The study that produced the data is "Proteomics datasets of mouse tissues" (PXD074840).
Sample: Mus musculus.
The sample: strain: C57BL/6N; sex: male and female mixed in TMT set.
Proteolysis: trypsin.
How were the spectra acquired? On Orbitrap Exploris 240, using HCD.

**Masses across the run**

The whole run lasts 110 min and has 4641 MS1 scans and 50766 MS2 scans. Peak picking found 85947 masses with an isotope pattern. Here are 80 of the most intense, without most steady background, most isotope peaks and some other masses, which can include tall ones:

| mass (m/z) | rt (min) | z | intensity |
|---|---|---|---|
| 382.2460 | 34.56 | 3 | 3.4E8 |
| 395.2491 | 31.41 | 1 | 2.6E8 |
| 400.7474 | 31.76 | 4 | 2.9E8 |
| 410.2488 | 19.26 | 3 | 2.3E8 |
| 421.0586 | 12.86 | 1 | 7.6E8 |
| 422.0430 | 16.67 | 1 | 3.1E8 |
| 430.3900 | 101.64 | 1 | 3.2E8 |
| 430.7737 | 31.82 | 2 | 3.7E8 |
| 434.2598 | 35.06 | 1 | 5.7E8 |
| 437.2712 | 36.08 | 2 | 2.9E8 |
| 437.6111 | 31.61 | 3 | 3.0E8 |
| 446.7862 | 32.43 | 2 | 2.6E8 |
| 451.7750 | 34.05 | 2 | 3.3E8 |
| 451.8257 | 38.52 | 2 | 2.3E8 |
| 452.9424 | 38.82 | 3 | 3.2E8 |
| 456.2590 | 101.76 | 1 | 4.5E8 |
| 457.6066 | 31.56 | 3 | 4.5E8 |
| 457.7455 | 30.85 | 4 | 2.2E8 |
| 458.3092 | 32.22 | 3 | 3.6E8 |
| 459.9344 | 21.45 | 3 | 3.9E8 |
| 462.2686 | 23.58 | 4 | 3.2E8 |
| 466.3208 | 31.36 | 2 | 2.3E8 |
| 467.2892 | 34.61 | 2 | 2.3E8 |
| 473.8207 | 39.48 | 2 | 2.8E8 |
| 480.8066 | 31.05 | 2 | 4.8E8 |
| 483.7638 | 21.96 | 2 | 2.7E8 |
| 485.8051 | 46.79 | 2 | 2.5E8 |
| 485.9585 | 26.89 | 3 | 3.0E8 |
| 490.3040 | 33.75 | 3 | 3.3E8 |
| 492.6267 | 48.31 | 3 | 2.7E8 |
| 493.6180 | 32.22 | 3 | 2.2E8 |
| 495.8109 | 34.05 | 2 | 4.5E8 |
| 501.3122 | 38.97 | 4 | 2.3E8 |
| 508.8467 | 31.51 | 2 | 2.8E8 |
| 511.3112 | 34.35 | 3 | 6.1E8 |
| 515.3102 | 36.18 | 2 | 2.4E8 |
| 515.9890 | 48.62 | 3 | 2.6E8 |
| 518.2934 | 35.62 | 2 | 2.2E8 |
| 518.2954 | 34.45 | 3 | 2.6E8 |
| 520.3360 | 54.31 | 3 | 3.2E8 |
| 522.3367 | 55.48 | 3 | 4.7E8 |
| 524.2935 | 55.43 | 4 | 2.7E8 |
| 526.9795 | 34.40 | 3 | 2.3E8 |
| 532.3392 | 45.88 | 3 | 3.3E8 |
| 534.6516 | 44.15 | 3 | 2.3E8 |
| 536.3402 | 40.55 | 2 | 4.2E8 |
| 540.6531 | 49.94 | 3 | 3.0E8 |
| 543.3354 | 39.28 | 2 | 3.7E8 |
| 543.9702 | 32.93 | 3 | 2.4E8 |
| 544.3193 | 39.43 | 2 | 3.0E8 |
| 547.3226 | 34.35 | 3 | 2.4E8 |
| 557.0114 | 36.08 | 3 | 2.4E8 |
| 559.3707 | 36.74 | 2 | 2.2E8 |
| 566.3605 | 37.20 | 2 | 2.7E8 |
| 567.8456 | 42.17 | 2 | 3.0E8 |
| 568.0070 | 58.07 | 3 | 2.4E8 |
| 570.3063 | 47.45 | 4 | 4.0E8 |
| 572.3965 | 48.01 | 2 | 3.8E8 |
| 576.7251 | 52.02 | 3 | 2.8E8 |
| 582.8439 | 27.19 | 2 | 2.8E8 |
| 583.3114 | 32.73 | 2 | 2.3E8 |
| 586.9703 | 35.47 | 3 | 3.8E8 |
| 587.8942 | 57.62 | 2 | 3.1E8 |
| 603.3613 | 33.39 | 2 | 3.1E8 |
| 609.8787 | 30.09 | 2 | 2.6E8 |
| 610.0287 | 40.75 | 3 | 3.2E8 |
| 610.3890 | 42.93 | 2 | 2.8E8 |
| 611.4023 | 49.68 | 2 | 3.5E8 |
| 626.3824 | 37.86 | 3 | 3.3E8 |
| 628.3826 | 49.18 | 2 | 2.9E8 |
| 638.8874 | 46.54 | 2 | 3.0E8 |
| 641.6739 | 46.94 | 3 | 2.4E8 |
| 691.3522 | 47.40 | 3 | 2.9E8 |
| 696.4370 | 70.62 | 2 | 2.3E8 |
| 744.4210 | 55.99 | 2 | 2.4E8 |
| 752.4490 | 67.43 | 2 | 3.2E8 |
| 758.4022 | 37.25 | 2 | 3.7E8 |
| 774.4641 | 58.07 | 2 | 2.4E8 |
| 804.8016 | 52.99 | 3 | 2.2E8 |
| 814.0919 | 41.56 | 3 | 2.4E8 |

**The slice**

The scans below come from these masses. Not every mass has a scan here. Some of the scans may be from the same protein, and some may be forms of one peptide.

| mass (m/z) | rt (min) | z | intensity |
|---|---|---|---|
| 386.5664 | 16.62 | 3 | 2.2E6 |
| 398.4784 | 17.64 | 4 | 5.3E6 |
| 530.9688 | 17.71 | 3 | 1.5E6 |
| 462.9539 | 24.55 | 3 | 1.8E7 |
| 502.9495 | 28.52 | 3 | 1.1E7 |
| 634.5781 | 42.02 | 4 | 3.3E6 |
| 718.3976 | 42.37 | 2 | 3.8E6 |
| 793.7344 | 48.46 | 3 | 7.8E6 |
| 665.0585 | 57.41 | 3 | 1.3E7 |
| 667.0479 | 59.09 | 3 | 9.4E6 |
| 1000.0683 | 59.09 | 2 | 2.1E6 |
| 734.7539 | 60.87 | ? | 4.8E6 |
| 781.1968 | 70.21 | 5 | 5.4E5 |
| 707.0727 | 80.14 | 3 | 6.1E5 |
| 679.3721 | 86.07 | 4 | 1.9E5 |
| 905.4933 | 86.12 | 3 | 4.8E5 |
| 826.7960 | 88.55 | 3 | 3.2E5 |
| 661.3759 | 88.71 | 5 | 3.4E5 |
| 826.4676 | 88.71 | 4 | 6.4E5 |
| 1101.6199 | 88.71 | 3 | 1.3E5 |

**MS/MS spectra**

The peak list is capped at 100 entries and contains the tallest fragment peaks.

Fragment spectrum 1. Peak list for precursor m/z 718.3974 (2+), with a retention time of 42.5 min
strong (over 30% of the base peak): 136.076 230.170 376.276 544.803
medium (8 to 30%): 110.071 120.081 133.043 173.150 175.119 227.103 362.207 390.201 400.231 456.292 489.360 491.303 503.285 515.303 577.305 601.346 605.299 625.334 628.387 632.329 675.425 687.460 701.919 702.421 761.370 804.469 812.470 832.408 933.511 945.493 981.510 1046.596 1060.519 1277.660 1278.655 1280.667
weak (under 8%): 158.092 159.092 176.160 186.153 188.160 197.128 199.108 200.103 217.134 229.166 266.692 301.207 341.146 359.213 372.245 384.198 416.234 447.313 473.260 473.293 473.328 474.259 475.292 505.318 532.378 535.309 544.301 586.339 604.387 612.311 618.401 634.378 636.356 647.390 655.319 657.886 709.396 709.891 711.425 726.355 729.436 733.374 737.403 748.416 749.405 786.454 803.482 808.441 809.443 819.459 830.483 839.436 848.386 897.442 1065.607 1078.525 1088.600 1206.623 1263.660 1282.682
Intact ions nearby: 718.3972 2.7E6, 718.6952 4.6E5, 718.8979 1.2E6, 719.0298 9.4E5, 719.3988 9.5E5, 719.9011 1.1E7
Fragment ions:
- imm(C(cam)), 133.043
- cleaved tag, 230.170
- a_1, 362.207
- y_1, 376.276
- b_1, 390.201
- y_2-H2O, 473.293
- a_2, 475.292
- y_2, 491.303
- b_2, 503.285
- y_3, 604.387
- b_3, 632.329
- y_4, 675.425
- prec-H2O^2+, 709.396
- prec-NH3^2+, 709.891
- a_4, 733.374
- b_4, 761.370
- y_5-H2O, 786.454
- y_5, 804.469
- b_5, 832.408
- y_6, 933.511
- b_6, 945.493
- y_7, 1046.596
- b_7, 1060.519
Candidate: (+229.16)-C(+57.02)IEEAIDK(+229.16), firm
Source protein: Glutamine synthetase (Glul, P15105)

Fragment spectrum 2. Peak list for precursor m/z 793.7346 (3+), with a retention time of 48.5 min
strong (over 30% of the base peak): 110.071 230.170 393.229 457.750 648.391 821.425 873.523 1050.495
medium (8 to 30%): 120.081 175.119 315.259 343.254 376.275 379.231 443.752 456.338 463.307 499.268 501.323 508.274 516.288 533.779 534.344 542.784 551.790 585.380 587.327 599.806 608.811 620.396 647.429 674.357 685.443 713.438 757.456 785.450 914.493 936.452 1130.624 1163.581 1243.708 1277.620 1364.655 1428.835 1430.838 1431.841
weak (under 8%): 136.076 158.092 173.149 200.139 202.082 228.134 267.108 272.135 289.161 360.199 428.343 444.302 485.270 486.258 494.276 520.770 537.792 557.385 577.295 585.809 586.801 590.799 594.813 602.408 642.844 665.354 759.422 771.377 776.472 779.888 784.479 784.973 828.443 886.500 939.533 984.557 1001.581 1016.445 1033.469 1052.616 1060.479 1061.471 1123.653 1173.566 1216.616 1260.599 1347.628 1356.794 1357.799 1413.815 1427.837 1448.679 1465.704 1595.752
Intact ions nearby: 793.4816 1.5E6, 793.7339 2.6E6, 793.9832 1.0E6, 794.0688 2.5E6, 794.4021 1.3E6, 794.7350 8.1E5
Fragment ions:
- imm(H), 110.071
- imm(F), 120.081
- y_1-NH3, 158.092
- y_1, 175.119
- NI-CO internal, 200.139
- SN internal, 202.082
- NI internal, 228.134
- cleaved tag, 230.170
- HE internal, 267.108
- y_2-NH3, 272.135
- y_2, 289.161
- a_1, 315.259
- b_1, 343.254
- y_3, 360.199
- b_5^2+, 393.229
- b_2, 444.302
- b_6^2+, 457.750
- b_3, 501.323
- b_7^2+, 508.274
- y_5, 516.288
- b_8-H2O^2+, 542.784
- b_8^2+, 551.790
- y_6, 587.327
- b_9-H2O^2+, 599.806
- b_9^2+, 608.811
- a_4, 620.396
- b_4, 648.391
- b_10^2+, 665.354
- y_7, 674.357
- a_5, 757.456
- b_12-NH3^2+, 771.377
- b_12^2+, 779.888
- b_5, 785.450
- y_8, 821.425
- a_6, 886.500
- b_6, 914.493
- y_9, 936.452
- y_10-NH3, 1033.469
- y_10, 1050.495
- y_11, 1163.581
- b_9, 1216.616
- y_12-NH3, 1260.599
- y_12, 1277.620
- y_13-NH3, 1347.628
- y_13, 1364.655
- y_14-NH3, 1448.679
- y_14, 1465.704
Candidate: (+229.16)-LTGFHETSNINDFSAGVANR, firm
Source protein: Glutamine synthetase (Glul, P15105)
Looks chimeric with: (+229.16)-LIEQPELASK(+229.16), 2+, precursor 793.48. Ions: y_1 376.275, b_2 456.338, y_2 463.307, y_3 534.344, b_3 585.380, y_4 647.429, b_4 713.438, y_5 776.472, y_6 873.523, b_6 939.533, y_7 1001.581, b_7 1052.616, b_8 1123.653, y_8 1130.624, y_9 1243.708

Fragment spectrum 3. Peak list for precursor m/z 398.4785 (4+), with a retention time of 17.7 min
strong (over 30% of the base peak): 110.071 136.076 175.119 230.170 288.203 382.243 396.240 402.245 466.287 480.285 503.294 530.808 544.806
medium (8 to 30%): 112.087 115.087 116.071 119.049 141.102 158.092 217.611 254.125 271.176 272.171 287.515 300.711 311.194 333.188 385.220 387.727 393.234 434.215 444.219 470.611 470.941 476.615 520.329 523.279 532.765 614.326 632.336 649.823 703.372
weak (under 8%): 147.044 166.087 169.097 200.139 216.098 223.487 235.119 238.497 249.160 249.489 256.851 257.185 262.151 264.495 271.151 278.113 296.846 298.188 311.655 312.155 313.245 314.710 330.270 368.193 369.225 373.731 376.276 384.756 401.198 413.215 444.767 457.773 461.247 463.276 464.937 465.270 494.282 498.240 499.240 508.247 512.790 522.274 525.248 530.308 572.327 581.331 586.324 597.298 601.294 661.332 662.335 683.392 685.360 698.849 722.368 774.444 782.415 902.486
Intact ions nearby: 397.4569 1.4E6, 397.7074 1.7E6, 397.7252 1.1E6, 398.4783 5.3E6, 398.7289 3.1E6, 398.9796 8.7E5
Fragment ions:
- imm(R-NH3), 112.087
- imm(Y), 136.076
- PA-CO internal, 141.102
- y_1-NH3, 158.092
- PA internal, 169.097
- y_1, 175.119
- TN internal, 216.098
- b_3^2+, 217.611
- cleaved tag, 230.170
- b_4^3+, 264.495
- NR internal, 271.151
- y_2-NH3, 271.176
- b_2, 278.113
- y_2, 288.203
- b_5^3+, 296.846
- y_3-NH3, 385.220
- b_4-NH3^2+, 387.727
- b_4^2+, 396.240
- y_3, 402.245
- b_3, 434.215
- b_5^2+, 444.767
- y_10^3+, 476.615
- b_6^2+, 480.285
- y_4, 503.294
- b_7^2+, 544.806
- b_8-H2O^2+, 586.324
- y_5-H2O, 614.326
- y_5, 632.336
- y_6-H2O, 685.360
- y_6, 703.372
- b_4-NH3, 774.444
- y_7-H2O, 782.415
Candidate: YNRK(+229.16)PAETNLR, firm
Source protein: Glutamine synthetase (Glul, P15105)

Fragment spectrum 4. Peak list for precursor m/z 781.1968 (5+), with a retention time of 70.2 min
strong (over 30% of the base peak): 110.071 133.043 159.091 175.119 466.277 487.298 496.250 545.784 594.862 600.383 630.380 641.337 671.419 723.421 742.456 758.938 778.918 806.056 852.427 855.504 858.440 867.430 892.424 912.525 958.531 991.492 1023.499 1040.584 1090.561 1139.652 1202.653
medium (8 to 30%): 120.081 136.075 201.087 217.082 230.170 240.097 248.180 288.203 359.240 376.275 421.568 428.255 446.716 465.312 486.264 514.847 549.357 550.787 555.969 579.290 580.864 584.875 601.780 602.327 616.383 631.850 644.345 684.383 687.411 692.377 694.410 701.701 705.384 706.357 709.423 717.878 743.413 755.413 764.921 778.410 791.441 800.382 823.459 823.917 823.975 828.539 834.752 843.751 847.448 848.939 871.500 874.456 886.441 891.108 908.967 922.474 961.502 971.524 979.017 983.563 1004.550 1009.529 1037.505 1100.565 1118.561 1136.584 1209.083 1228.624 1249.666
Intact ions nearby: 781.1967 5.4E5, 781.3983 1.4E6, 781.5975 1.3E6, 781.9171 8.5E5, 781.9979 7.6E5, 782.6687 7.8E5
Fragment ions:
- imm(H), 110.071
- imm(C(cam)), 133.043
- y_1, 175.119
- cleaved tag, 230.170
- y_2, 288.203
- y_3, 359.240
- y_4, 487.298
- y_5, 600.383
- b_4, 644.345
- y_6, 671.419
- y_7, 742.456
- b_5, 743.413
- b_21^3+, 806.056
- b_22^3+, 843.751
- b_6, 858.440
- b_23^3+, 867.430
- y_8, 871.500
- b_24^3+, 891.108
- y_9, 958.531
- b_7, 971.524
- b_17^2+, 1037.505
- b_8, 1100.565
- y_10, 1118.561
- b_9, 1228.624
Candidate: (+229.16)-LADDVDLEQVANETHGHVGADLAALC(+57.02)SEAALQAIR, firm
Source protein: Transitional endoplasmic reticulum ATPase (Vcp, Q01853)
Looks chimeric with: (+229.16)-K(+229.16)GATLVC(+57.02)AWAEEGADALGPDGQLLHSDAFPPPR, 5+, precursor 781.81. Ions: y_4 466.277, y_6 684.383, y_8 886.441, y_9 1023.499, y_10 1136.584, y_11 1249.666

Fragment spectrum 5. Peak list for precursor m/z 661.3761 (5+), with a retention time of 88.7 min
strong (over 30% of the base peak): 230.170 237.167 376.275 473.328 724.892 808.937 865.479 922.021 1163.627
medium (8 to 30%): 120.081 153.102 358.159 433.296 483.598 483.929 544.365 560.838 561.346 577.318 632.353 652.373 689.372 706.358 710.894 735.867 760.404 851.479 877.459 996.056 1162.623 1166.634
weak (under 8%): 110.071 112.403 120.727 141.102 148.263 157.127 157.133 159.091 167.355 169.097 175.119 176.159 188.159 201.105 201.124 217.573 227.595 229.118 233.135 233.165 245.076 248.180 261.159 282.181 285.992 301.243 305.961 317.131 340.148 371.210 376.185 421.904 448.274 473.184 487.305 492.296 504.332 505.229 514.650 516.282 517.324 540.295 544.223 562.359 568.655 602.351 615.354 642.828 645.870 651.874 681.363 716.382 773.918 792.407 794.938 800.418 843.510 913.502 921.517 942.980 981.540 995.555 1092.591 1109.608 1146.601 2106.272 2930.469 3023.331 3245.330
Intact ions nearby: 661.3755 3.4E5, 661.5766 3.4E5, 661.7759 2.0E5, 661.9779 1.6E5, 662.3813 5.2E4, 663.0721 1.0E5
Fragment ions:
- imm(F), 120.081
- AP-CO internal, 141.102
- AP internal, 169.097
- ID-CO internal, 201.124
- ID internal, 229.118
- cleaved tag, 230.170
- IF-CO internal, 233.165
- y_2^2+, 237.167
- DE internal, 245.076
- IF internal, 261.159
- PAI internal, 282.181
- IDE-H2O internal, 340.148
- IDE internal, 358.159
- FID internal, 376.185
- y_1, 376.275
- b_2, 448.274
- DELD internal, 473.184
- y_2, 473.328
- EK(+229.16) internal, 487.305
- FIDE internal, 505.229
- y_3, 544.365
- b_3, 577.318
- b_7^2+, 632.353
- b_8^2+, 689.372
- b_4, 706.358
- b_9-NH3^2+, 716.382
- b_9^2+, 724.892
- b_11-NH3^2+, 800.418
- b_11^2+, 808.937
- y_6, 843.510
- b_12^2+, 865.479
- b_13-NH3^2+, 913.502
- b_13^2+, 922.021
- b_14^2+, 995.555
- b_14^2+ M+1, 996.056
- b_16^2+, 1109.608
Candidate: (+229.16)-AFEEAEK(+229.16)NAPAIIFIDELDAIAPK(+229.16), firm
Source protein: Transitional endoplasmic reticulum ATPase (Vcp, Q01853)

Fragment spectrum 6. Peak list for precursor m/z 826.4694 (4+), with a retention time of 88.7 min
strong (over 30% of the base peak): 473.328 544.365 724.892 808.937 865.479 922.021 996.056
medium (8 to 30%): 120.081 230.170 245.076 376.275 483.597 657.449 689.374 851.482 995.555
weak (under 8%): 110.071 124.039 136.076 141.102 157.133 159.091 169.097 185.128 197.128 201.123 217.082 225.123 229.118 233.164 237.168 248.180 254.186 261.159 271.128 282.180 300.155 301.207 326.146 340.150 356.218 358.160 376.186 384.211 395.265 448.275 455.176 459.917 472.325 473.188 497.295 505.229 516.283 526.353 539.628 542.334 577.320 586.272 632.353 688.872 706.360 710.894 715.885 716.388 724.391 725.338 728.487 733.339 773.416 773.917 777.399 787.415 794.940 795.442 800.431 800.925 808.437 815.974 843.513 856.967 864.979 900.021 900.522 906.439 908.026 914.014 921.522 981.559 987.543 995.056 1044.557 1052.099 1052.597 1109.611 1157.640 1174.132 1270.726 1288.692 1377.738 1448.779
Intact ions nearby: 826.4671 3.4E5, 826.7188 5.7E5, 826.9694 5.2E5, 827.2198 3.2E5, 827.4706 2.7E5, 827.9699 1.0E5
The same neutral mass as scan 5, at another charge and at about the same time. Shared peaks include scan 5's b_13^2+, b_14^2+, b_16^2+, y_1, y_2, y_2^2+, y_3 and y_6.
Fragment ions:
- imm(F), 120.081
- AP-CO internal, 141.102
- AI-CO internal, 157.133
- AP internal, 169.097
- AI internal, 185.128
- ID-CO internal, 201.123
- DE-CO internal, 217.082
- ID internal, 229.118
- cleaved tag, 230.170
- IF-CO internal, 233.164
- y_2^2+, 237.168
- DE internal, 245.076
- IF internal, 261.159
- PAI internal, 282.180
- LDA internal, 300.155
- b_1, 301.207
- IDE-H2O internal, 340.150
- IDE internal, 358.160
- FID internal, 376.186
- y_1, 376.275
- PAII internal, 395.265
- b_2, 448.275
- DELD internal, 473.188
- y_2, 473.328
- FIDE internal, 505.229
- y_3-H2O, 526.353
- PAIIF internal, 542.334
- y_3, 544.365
- b_3, 577.320
- b_7^2+, 632.353
- y_4, 657.449
- b_8^2+, 689.374
- b_4, 706.360
- b_9-H2O^2+, 715.885
- b_9-H2O^2+ M+1, 716.388
- b_9^2+, 724.892
- y_5, 728.487
- b_10^2+, 773.416
- b_10^2+ M+1, 773.917
- b_5, 777.399
- b_11-NH3^2+, 800.431
- b_11-NH3^2+ M+1, 800.925
- b_11^2+, 808.937
- y_6, 843.513
- b_12-NH3^2+, 856.967
- b_12^2+, 865.479
- b_6, 906.439
- b_13^2+, 922.021
- b_14^2+, 995.555
- b_14^2+ M+1, 996.056
- b_15^2+, 1052.099
- b_15^2+ M+1, 1052.597
- b_16^2+, 1109.611
- b_17^2+, 1174.132
- b_8, 1377.738
- b_9, 1448.779
Candidate: (+229.16)-AFEEAEK(+229.16)NAPAIIFIDELDAIAPK(+229.16), firm
Source protein: Transitional endoplasmic reticulum ATPase (Vcp, Q01853)

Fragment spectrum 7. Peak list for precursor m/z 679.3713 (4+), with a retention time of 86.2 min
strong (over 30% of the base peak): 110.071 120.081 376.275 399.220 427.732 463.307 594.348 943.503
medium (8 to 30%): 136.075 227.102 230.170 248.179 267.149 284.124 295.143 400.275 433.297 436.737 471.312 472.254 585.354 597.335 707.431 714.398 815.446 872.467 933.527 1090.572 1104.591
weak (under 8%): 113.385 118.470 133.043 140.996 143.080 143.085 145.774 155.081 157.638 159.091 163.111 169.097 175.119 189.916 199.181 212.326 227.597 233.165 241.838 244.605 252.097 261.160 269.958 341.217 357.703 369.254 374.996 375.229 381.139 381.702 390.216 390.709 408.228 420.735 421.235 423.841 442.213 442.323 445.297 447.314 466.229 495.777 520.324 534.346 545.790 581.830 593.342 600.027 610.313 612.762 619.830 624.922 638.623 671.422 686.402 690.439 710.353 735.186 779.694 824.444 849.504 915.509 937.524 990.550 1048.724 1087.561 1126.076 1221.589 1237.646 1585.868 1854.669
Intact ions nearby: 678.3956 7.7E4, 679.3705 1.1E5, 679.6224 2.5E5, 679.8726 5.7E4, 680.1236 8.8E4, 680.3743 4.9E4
Fragment ions:
- imm(F), 120.081
- GP internal, 155.081
- PE internal, 227.102
- cleaved tag, 230.170
- FL-CO internal, 233.165
- FL internal, 261.160
- FF-CO internal, 267.149
- GPE internal, 284.124
- FF internal, 295.143
- LIN internal, 341.217
- y_1, 376.275
- b_2, 400.275
- FFL internal, 408.228
- FFF internal, 442.213
- y_2-H2O, 445.297
- y_2, 463.307
- b_3, 471.312
- y_7^2+, 495.777
- b_4, 585.354
- y_3, 594.348
- a_5, 686.402
- y_4, 707.431
- b_5, 714.398
- b_6, 815.446
- b_7, 872.467
- y_6-H2O, 915.509
- y_6, 933.527
- b_8, 943.503
- y_7, 990.550
- y_8-NH3, 1087.561
- b_9, 1090.572
- y_8, 1104.591
- b_10, 1237.646
Candidate: (+229.16)-AVANETGAFFFLINGPEIMSK(+229.16), firm
Source protein: Transitional endoplasmic reticulum ATPase (Vcp, Q01853)

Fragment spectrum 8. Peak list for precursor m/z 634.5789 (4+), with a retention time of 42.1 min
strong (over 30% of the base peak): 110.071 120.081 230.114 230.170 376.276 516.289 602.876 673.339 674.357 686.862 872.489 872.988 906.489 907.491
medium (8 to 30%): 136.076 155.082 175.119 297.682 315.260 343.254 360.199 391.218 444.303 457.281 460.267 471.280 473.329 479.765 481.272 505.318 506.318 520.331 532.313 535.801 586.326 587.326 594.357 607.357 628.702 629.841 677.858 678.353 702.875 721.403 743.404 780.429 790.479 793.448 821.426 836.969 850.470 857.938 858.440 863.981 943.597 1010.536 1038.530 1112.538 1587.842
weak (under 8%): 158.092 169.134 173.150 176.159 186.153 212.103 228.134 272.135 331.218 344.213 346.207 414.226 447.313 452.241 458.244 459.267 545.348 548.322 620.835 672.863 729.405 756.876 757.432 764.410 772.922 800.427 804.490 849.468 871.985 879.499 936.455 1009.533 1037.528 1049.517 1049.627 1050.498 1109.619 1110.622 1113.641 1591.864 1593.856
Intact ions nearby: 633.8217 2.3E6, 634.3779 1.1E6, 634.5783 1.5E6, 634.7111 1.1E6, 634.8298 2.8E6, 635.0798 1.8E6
Compared with scan 2, this peptide measures about 156.10 Da heavier. Shared peaks include that scan's y_1, y_3, y_5, y_6, y_7, y_8, y_9 and y_10. Moved by the same mass, divided by the ion's charge: scan 2's b_4 to 804.490 (b_5 here), b_5^2+ to 471.280 (b_6^2+ here), b_6^2+ to 535.801 (b_7^2+ here), b_7^2+ to 586.326 (b_8^2+ here), b_8^2+ to 629.841 (b_9^2+ here).
Fragment ions:
- imm(H), 110.071
- imm(F), 120.081
- y_1-NH3, 158.092
- y_1, 175.119
- AGV internal, 228.134
- cleaved tag, 230.170
- y_2-NH3, 272.135
- y_3, 360.199
- b_8^3+, 391.218
- b_10^3+, 458.244
- y_4, 459.267
- b_6^2+, 471.280
- y_5, 516.289
- b_7^2+, 535.801
- b_8^2+, 586.326
- y_6, 587.326
- b_9-H2O^2+, 620.835
- b_9^2+, 629.841
- y_7, 674.357
- b_10-H2O^2+, 677.858
- b_10-NH3^2+, 678.353
- b_10^2+, 686.862
- b_11^2+, 743.404
- b_12^2+, 800.427
- b_5, 804.490
- y_8, 821.426
- b_13^2+, 857.938
- b_13^2+ M+1, 858.440
- y_9, 936.455
- y_10, 1050.498
Candidate: (+229.16)-RLTGFHETSNINDFSAGVANR, firm
Source protein: Glutamine synthetase (Glul, P15105)

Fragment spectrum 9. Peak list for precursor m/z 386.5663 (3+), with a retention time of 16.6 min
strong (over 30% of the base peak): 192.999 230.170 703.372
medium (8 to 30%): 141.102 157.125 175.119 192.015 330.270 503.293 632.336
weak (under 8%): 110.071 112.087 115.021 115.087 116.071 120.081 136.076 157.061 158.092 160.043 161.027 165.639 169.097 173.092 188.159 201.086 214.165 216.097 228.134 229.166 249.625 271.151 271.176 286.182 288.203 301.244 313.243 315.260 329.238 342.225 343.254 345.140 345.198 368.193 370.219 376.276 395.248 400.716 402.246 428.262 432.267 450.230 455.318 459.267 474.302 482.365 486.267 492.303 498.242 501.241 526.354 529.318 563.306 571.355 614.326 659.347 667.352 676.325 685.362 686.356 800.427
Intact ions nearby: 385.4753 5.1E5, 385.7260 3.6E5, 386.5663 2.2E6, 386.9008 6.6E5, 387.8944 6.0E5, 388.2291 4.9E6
Compared with scan 3, this peptide measures about 433.21 Da lighter. The peaks in common include that scan's y_1, y_2, y_3, y_4, y_5 and y_6.
Fragment ions:
- imm(R-NH3), 112.087
- y_1-NH3, 158.092
- y_1, 175.119
- cleaved tag, 230.170
- y_2-NH3, 271.176
- y_2, 288.203
- a_1, 330.270
- ETN internal, 345.140
- y_7^2+, 400.716
- y_3, 402.246
- b_2, 455.318
- y_4-NH3, 486.267
- y_4, 503.293
- b_3, 526.354
- y_5-H2O, 614.326
- y_5, 632.336
- y_6-H2O, 685.362
- y_6, 703.372
- y_7, 800.427
Candidate: K(+229.16)PAETNLR, firm
Source protein: Glutamine synthetase (Glul, P15105)

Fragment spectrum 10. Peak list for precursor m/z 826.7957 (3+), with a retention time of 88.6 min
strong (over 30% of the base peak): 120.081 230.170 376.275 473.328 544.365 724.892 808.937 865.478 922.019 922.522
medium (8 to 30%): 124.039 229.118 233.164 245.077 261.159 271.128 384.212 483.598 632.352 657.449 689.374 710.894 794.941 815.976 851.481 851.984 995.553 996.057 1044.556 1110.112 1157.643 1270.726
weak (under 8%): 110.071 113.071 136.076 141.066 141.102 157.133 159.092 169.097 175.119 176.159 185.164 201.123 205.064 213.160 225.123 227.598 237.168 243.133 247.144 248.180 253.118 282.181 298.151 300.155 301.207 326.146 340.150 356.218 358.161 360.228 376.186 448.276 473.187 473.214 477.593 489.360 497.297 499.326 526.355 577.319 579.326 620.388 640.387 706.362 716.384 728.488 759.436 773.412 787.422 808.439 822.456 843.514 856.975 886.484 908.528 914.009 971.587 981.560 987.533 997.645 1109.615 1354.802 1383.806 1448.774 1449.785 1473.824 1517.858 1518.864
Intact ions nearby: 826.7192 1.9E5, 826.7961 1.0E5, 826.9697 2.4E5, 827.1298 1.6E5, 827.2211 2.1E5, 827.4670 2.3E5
Against scan 5, this peptide measures about 824.48 Da lighter. Recurring here: scan 5's b_7^2+, b_8^2+, b_9^2+, b_11^2+, b_12^2+, b_13^2+, b_14^2+ and b_16^2+.
Fragment ions:
- imm(F), 120.081
- cleaved tag, 230.170
- y_2-H2O, 243.133
- PAI internal, 282.181
- b_1, 301.207
- y_3-H2O, 358.161
- FID internal, 376.186
- b_2, 448.276
- b_3, 577.319
- b_7^2+, 632.352
- b_8^2+, 689.374
- b_4, 706.362
- b_9-NH3^2+, 716.384
- b_9^2+, 724.892
- b_10^2+, 773.412
- b_11^2+, 808.937
- y_13^2+, 851.481
- y_13^2+ M+1, 851.984
- b_12-NH3^2+, 856.975
- b_12^2+, 865.478
- b_13^2+, 922.019
- b_13^2+ M+1, 922.522
- b_14^2+, 995.553
- b_14^2+ M+1, 996.057
- b_16^2+, 1109.615
- b_16^2+ M+1, 1110.112
- b_9, 1448.774
- b_9 M+1, 1449.785
Candidate: (+229.16)-AFEEAEK(+229.16)NAPAIIFIDEL, good
Source protein: Transitional endoplasmic reticulum ATPase (Vcp, Q01853)

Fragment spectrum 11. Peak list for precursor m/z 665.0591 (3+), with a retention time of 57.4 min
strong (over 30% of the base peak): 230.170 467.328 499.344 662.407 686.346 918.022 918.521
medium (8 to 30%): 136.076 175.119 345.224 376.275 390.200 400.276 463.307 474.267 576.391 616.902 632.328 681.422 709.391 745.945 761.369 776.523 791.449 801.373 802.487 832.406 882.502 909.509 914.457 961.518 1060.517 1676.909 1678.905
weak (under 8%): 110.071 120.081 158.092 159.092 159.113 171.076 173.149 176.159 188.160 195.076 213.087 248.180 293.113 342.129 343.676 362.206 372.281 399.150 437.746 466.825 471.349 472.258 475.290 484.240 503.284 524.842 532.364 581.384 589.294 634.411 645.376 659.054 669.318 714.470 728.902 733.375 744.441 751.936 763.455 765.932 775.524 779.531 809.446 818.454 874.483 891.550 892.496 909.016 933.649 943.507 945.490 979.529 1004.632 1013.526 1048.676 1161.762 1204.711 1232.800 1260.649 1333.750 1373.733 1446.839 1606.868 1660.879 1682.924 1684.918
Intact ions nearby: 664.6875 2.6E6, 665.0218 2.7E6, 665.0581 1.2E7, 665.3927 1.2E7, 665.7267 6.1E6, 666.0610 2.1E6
Relative to scan 1, this peptide measures about 557.38 Da heavier. Shared peaks include scan 1's b_1, b_2, b_3, b_4, b_5, b_6, b_7 and y_1. Moved by the same mass: scan 1's y_2 to 1048.676 (y_5 here), y_3 to 1161.762 (y_6 here), y_4 to 1232.800 (y_7 here).
Fragment ions:
- cleaved tag, 230.170
- a_1, 362.206
- y_1, 376.275
- b_1, 390.200
- y_2, 463.307
- y_4^2+, 467.328
- a_2, 475.290
- b_2, 503.284
- y_5^2+, 524.842
- y_3, 576.391
- y_6^2+, 581.384
- y_7^2+, 616.902
- b_3, 632.328
- prec-H2O^3+, 659.054
- y_8^2+, 681.422
- b_8^2+, 709.391
- a_4, 733.375
- y_9^2+, 745.945
- b_4, 761.369
- b_9^2+, 765.932
- y_10^2+, 802.487
- b_10^2+, 809.446
- b_5, 832.406
- y_4, 933.649
- b_6, 945.490
- y_5, 1048.676
- b_7, 1060.517
- y_6, 1161.762
- y_7, 1232.800
Candidate: (+229.16)-C(+57.02)IEEAIDK(+229.16)LSK(+229.16), firm
Source protein: Glutamine synthetase (Glul, P15105)

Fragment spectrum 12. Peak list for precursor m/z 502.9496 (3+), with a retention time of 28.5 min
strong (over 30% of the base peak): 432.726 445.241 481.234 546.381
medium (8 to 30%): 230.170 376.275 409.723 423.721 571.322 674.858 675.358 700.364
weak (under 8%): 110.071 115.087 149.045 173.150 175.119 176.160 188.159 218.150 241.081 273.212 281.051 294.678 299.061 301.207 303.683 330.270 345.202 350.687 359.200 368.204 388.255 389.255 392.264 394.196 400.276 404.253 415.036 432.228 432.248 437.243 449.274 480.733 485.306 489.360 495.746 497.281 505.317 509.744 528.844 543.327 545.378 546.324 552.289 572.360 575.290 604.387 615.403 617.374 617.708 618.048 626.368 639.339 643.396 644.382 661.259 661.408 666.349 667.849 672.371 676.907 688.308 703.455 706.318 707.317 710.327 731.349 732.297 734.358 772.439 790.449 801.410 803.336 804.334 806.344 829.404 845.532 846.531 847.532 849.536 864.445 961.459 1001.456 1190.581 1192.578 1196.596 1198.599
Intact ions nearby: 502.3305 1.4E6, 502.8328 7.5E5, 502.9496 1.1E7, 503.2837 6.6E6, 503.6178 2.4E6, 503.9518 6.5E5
Fragment ions:
- cleaved tag, 230.170
- a_1, 273.212
- b_3^2+, 294.678
- b_1, 301.207
- b_4-NH3^2+, 350.687
- b_4^2+, 359.200
- y_1, 376.275
- a_2, 404.253
- b_5^2+, 423.721
- b_2, 432.248
- b_6^2+, 481.234
- y_2, 489.360
- b_7^2+, 509.744
- y_3, 546.381
- b_3-NH3, 571.322
- y_4-H2O, 643.396
- y_4-NH3, 644.382
- y_4, 661.408
- b_4-NH3, 700.364
- y_5-H2O, 772.439
- y_5, 790.449
- b_5-NH3, 829.404
- b_6, 961.459
- b_7-NH3, 1001.456
Candidate: (+229.16)-AMREEN(+0.98)GLK(+229.16), firm
Source protein: Glutamine synthetase (Glul, P15105)

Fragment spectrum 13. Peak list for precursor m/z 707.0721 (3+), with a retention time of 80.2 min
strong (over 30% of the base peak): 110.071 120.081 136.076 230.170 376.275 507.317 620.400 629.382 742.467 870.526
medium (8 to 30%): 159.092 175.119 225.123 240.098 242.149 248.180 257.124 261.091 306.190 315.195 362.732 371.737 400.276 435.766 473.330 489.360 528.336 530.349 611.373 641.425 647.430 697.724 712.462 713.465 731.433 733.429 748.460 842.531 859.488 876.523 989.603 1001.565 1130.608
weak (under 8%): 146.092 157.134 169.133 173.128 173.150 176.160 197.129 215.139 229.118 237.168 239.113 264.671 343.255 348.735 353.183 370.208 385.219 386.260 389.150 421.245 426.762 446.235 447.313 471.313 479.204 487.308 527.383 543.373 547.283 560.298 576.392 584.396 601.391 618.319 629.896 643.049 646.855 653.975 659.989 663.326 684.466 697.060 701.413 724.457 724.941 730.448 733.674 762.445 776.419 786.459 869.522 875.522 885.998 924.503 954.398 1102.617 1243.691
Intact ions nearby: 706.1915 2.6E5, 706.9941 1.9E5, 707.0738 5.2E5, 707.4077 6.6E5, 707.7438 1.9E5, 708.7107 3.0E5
Fragment ions:
- TL-H2O internal, 197.129
- TL internal, 215.139
- cleaved tag, 230.170
- LQ internal, 242.149
- QQ internal, 257.124
- ME internal, 261.091
- LQQ internal, 370.208
- y_1, 376.275
- QME internal, 389.150
- b_2, 400.276
- y_2, 507.317
- b_3, 528.336
- a_4, 601.391
- b_4-H2O, 611.373
- y_3, 620.400
- b_4, 629.382
- b_5-H2O, 724.457
- y_4-H2O, 730.448
- y_4-NH3, 731.433
- b_5, 742.467
- y_4, 748.460
- a_6, 842.531
- y_5-NH3, 859.488
- b_6, 870.526
- y_5, 876.523
- y_6, 989.603
- b_7, 1001.565
- a_8, 1102.617
- b_8, 1130.608
- b_9, 1243.691
Candidate: (+229.16)-AVQTLQMELQQIMK(+229.16), firm
Source protein: Glutamine--fructose-6-phosphate aminotransferase [isomerizing] 1 (Gfpt1, P47856)

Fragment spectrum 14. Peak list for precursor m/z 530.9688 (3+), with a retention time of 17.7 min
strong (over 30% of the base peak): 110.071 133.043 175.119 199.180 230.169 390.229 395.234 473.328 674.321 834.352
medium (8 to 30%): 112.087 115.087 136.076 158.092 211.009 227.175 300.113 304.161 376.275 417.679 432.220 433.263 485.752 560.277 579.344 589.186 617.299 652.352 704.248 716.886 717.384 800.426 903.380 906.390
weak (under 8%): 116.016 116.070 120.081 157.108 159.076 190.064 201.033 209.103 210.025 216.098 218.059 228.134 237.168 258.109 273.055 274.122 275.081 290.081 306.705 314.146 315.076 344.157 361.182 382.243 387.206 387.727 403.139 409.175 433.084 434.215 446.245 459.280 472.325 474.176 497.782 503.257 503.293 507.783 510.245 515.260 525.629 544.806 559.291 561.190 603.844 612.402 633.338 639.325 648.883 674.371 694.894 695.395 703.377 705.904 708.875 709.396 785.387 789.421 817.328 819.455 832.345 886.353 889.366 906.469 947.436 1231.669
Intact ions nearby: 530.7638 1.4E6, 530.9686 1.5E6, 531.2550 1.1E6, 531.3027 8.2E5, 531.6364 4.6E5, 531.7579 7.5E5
The same neutral mass as scan 3, at another charge and at about the same time. The peaks in common include scan 3's b_3, b_7^2+, y_1, y_4 and y_6.
Fragment ions:
- imm(R-NH3), 112.087
- imm(Y), 136.076
- y_1-H2O, 157.108
- y_1-NH3, 158.092
- y_1, 175.119
- cleaved tag, 230.169
- b_4-NH3^2+, 387.727
- b_3, 434.215
- y_4, 503.293
- b_7^2+, 544.806
- y_8^2+, 579.344
- y_9-NH3^2+, 648.883
- b_9^2+, 652.352
- y_6, 703.377
- y_10-NH3^2+, 705.904
- y_7, 800.426
Candidate: YNRK(+229.16)PAETNLR, fair
Source protein: Glutamine synthetase (Glul, P15105), if the peptide is right

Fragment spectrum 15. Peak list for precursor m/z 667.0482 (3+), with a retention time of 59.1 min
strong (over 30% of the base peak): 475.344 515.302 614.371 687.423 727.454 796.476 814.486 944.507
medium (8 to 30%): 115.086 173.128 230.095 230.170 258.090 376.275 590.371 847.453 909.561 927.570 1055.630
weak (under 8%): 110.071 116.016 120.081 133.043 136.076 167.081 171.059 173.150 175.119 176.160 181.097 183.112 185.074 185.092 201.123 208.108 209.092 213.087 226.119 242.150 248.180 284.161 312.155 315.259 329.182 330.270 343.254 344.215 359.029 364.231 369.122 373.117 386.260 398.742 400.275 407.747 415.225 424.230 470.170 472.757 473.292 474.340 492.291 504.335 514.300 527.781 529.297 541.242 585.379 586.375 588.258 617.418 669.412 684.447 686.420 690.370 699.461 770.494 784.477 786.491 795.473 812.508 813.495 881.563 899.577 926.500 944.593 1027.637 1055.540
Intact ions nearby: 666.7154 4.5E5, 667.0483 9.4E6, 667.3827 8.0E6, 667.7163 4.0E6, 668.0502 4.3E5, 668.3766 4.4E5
Fragment ions:
- imm(C(cam)), 133.043
- IS-CO internal, 173.128
- IS-H2O internal, 183.112
- PD-CO internal, 185.092
- IS internal, 201.123
- PD internal, 213.087
- QP internal, 226.119
- PC(+57.02)-CO internal, 230.095
- cleaved tag, 230.170
- IQ internal, 242.150
- PC(+57.02) internal, 258.090
- PDV internal, 312.155
- a_1, 315.259
- SIQ internal, 329.182
- b_1, 343.254
- y_4^2+, 344.215
- C(+57.02)PD internal, 373.117
- y_1, 376.275
- b_2, 400.275
- y_5-H2O^2+, 415.225
- y_5^2+, 424.230
- PC(+57.02)PD internal, 470.170
- y_6^2+, 472.757
- y_2, 475.344
- b_3, 515.302
- y_7-H2O^2+, 527.781
- a_4, 586.375
- y_3, 590.371
- b_4, 614.371
- y_4-H2O, 669.412
- y_4, 687.423
- a_5, 699.461
- b_5, 727.454
- a_6, 786.491
- b_6-H2O, 796.476
- b_6, 814.486
- y_5, 847.453
- a_7, 899.577
- b_7-H2O, 909.561
- y_6-H2O, 926.500
- b_7, 927.570
- y_6, 944.507
- a_8, 1027.637
- y_7-NH3, 1055.540
- b_8, 1055.630
Candidate: (+229.16)-LGDVISIQPC(+57.02)PDVK(+229.16), firm
Source protein: Transitional endoplasmic reticulum ATPase (Vcp, Q01853)

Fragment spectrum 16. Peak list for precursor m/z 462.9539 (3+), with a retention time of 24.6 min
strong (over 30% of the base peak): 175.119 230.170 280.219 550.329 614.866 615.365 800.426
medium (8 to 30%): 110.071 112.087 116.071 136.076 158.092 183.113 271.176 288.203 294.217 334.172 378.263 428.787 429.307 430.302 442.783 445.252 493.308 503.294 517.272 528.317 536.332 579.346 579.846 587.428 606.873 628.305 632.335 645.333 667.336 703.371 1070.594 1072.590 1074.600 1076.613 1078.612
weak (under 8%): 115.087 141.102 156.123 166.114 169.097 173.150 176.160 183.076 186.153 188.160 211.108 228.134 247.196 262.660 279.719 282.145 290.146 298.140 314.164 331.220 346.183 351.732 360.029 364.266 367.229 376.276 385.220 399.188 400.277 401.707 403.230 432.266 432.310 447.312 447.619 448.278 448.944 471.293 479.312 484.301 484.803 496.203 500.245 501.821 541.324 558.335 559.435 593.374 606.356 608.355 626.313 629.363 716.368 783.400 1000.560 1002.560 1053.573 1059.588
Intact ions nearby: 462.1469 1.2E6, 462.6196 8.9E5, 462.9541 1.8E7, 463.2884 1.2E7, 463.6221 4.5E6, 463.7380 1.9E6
Relative to scan 9, the neutral mass is about 229.16 Da heavier. Shared peaks include scan 9's y_1, y_2, y_4, y_5, y_6 and y_7.
Fragment ions:
- imm(R-NH3), 112.087
- y_1-NH3, 158.092
- y_1, 175.119
- cleaved tag, 230.170
- y_2-NH3, 271.176
- y_2, 288.203
- b_1^2+, 294.217
- PAE internal, 298.140
- b_3^2+, 378.263
- y_3-NH3, 385.220
- PAET internal, 399.188
- b_4^2+, 442.783
- b_5-H2O^2+, 484.301
- b_5^2+, 493.308
- y_4, 503.294
- b_6-H2O^2+, 541.324
- b_6^2+, 550.329
- a_1, 559.435
- b_1, 587.428
- b_7^2+, 606.873
- PAETNL internal, 626.313
- y_5, 632.335
- y_6, 703.371
- y_7-NH3, 783.400
- y_7, 800.426
Candidate: (+229.16)-K(+229.16)PAETNLR, firm
Source protein: Glutamine synthetase (Glul, P15105)

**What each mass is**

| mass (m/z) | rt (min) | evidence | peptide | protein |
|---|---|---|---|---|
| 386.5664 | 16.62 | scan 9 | K(+229.16)PAETNLR | Glul |
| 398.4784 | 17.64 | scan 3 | YNRK(+229.16)PAETNLR | Glul |
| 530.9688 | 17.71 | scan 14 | YNRK(+229.16)PAETNLR (uncertain) | Glul, if the peptide is right |
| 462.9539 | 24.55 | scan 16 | (+229.16)-K(+229.16)PAETNLR | Glul |
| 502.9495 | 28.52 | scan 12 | (+229.16)-AMREEN(+0.98)GLK(+229.16) | Glul |
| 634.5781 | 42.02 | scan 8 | (+229.16)-RLTGFHETSNINDFSAGVANR | Glul |
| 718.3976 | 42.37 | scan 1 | (+229.16)-C(+57.02)IEEAIDK(+229.16) | Glul |
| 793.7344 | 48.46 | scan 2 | (+229.16)-LTGFHETSNINDFSAGVANR | Glul |
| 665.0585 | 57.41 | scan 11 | (+229.16)-C(+57.02)IEEAIDK(+229.16)LSK(+229.16) | Glul |
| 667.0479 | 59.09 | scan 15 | (+229.16)-LGDVISIQPC(+57.02)PDVK(+229.16) | Vcp |
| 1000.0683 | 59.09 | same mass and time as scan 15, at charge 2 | (+229.16)-LGDVISIQPC(+57.02)PDVK(+229.16) | Vcp |
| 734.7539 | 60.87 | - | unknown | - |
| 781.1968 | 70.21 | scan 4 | (+229.16)-LADDVDLEQVANETHGHVGADLAALC(+57.02)SEAALQAIR | Vcp |
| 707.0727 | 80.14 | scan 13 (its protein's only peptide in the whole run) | (+229.16)-AVQTLQMELQQIMK(+229.16) | Gfpt1 (rests on one peptide) |
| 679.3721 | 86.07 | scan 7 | (+229.16)-AVANETGAFFFLINGPEIMSK(+229.16) | Vcp |
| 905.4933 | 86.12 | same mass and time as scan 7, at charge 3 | (+229.16)-AVANETGAFFFLINGPEIMSK(+229.16) | Vcp |
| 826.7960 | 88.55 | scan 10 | (+229.16)-AFEEAEK(+229.16)NAPAIIFIDEL | Vcp |
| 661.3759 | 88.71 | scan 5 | (+229.16)-AFEEAEK(+229.16)NAPAIIFIDELDAIAPK(+229.16) | Vcp |
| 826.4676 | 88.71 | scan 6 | (+229.16)-AFEEAEK(+229.16)NAPAIIFIDELDAIAPK(+229.16) | Vcp |
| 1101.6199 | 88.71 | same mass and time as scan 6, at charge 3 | (+229.16)-AFEEAEK(+229.16)NAPAIIFIDELDAIAPK(+229.16) | Vcp |

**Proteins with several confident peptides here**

- Scans 1, 2, 3, 8, 9, 11, 12 and 16: 7 peptides of Glutamine synthetase (Glul, P15105). These scans cover residues 104-114, 260-279 and 299-319 of its 373 residues. Scan 14 may belong here too.
- Scans 4, 5, 6, 7, 10 and 15: 5 peptides of Transitional endoplasmic reticulum ATPase (Vcp, Q01853). These scans cover residues 96-109, 257-277, 289-312 and 390-424 of its 806 residues.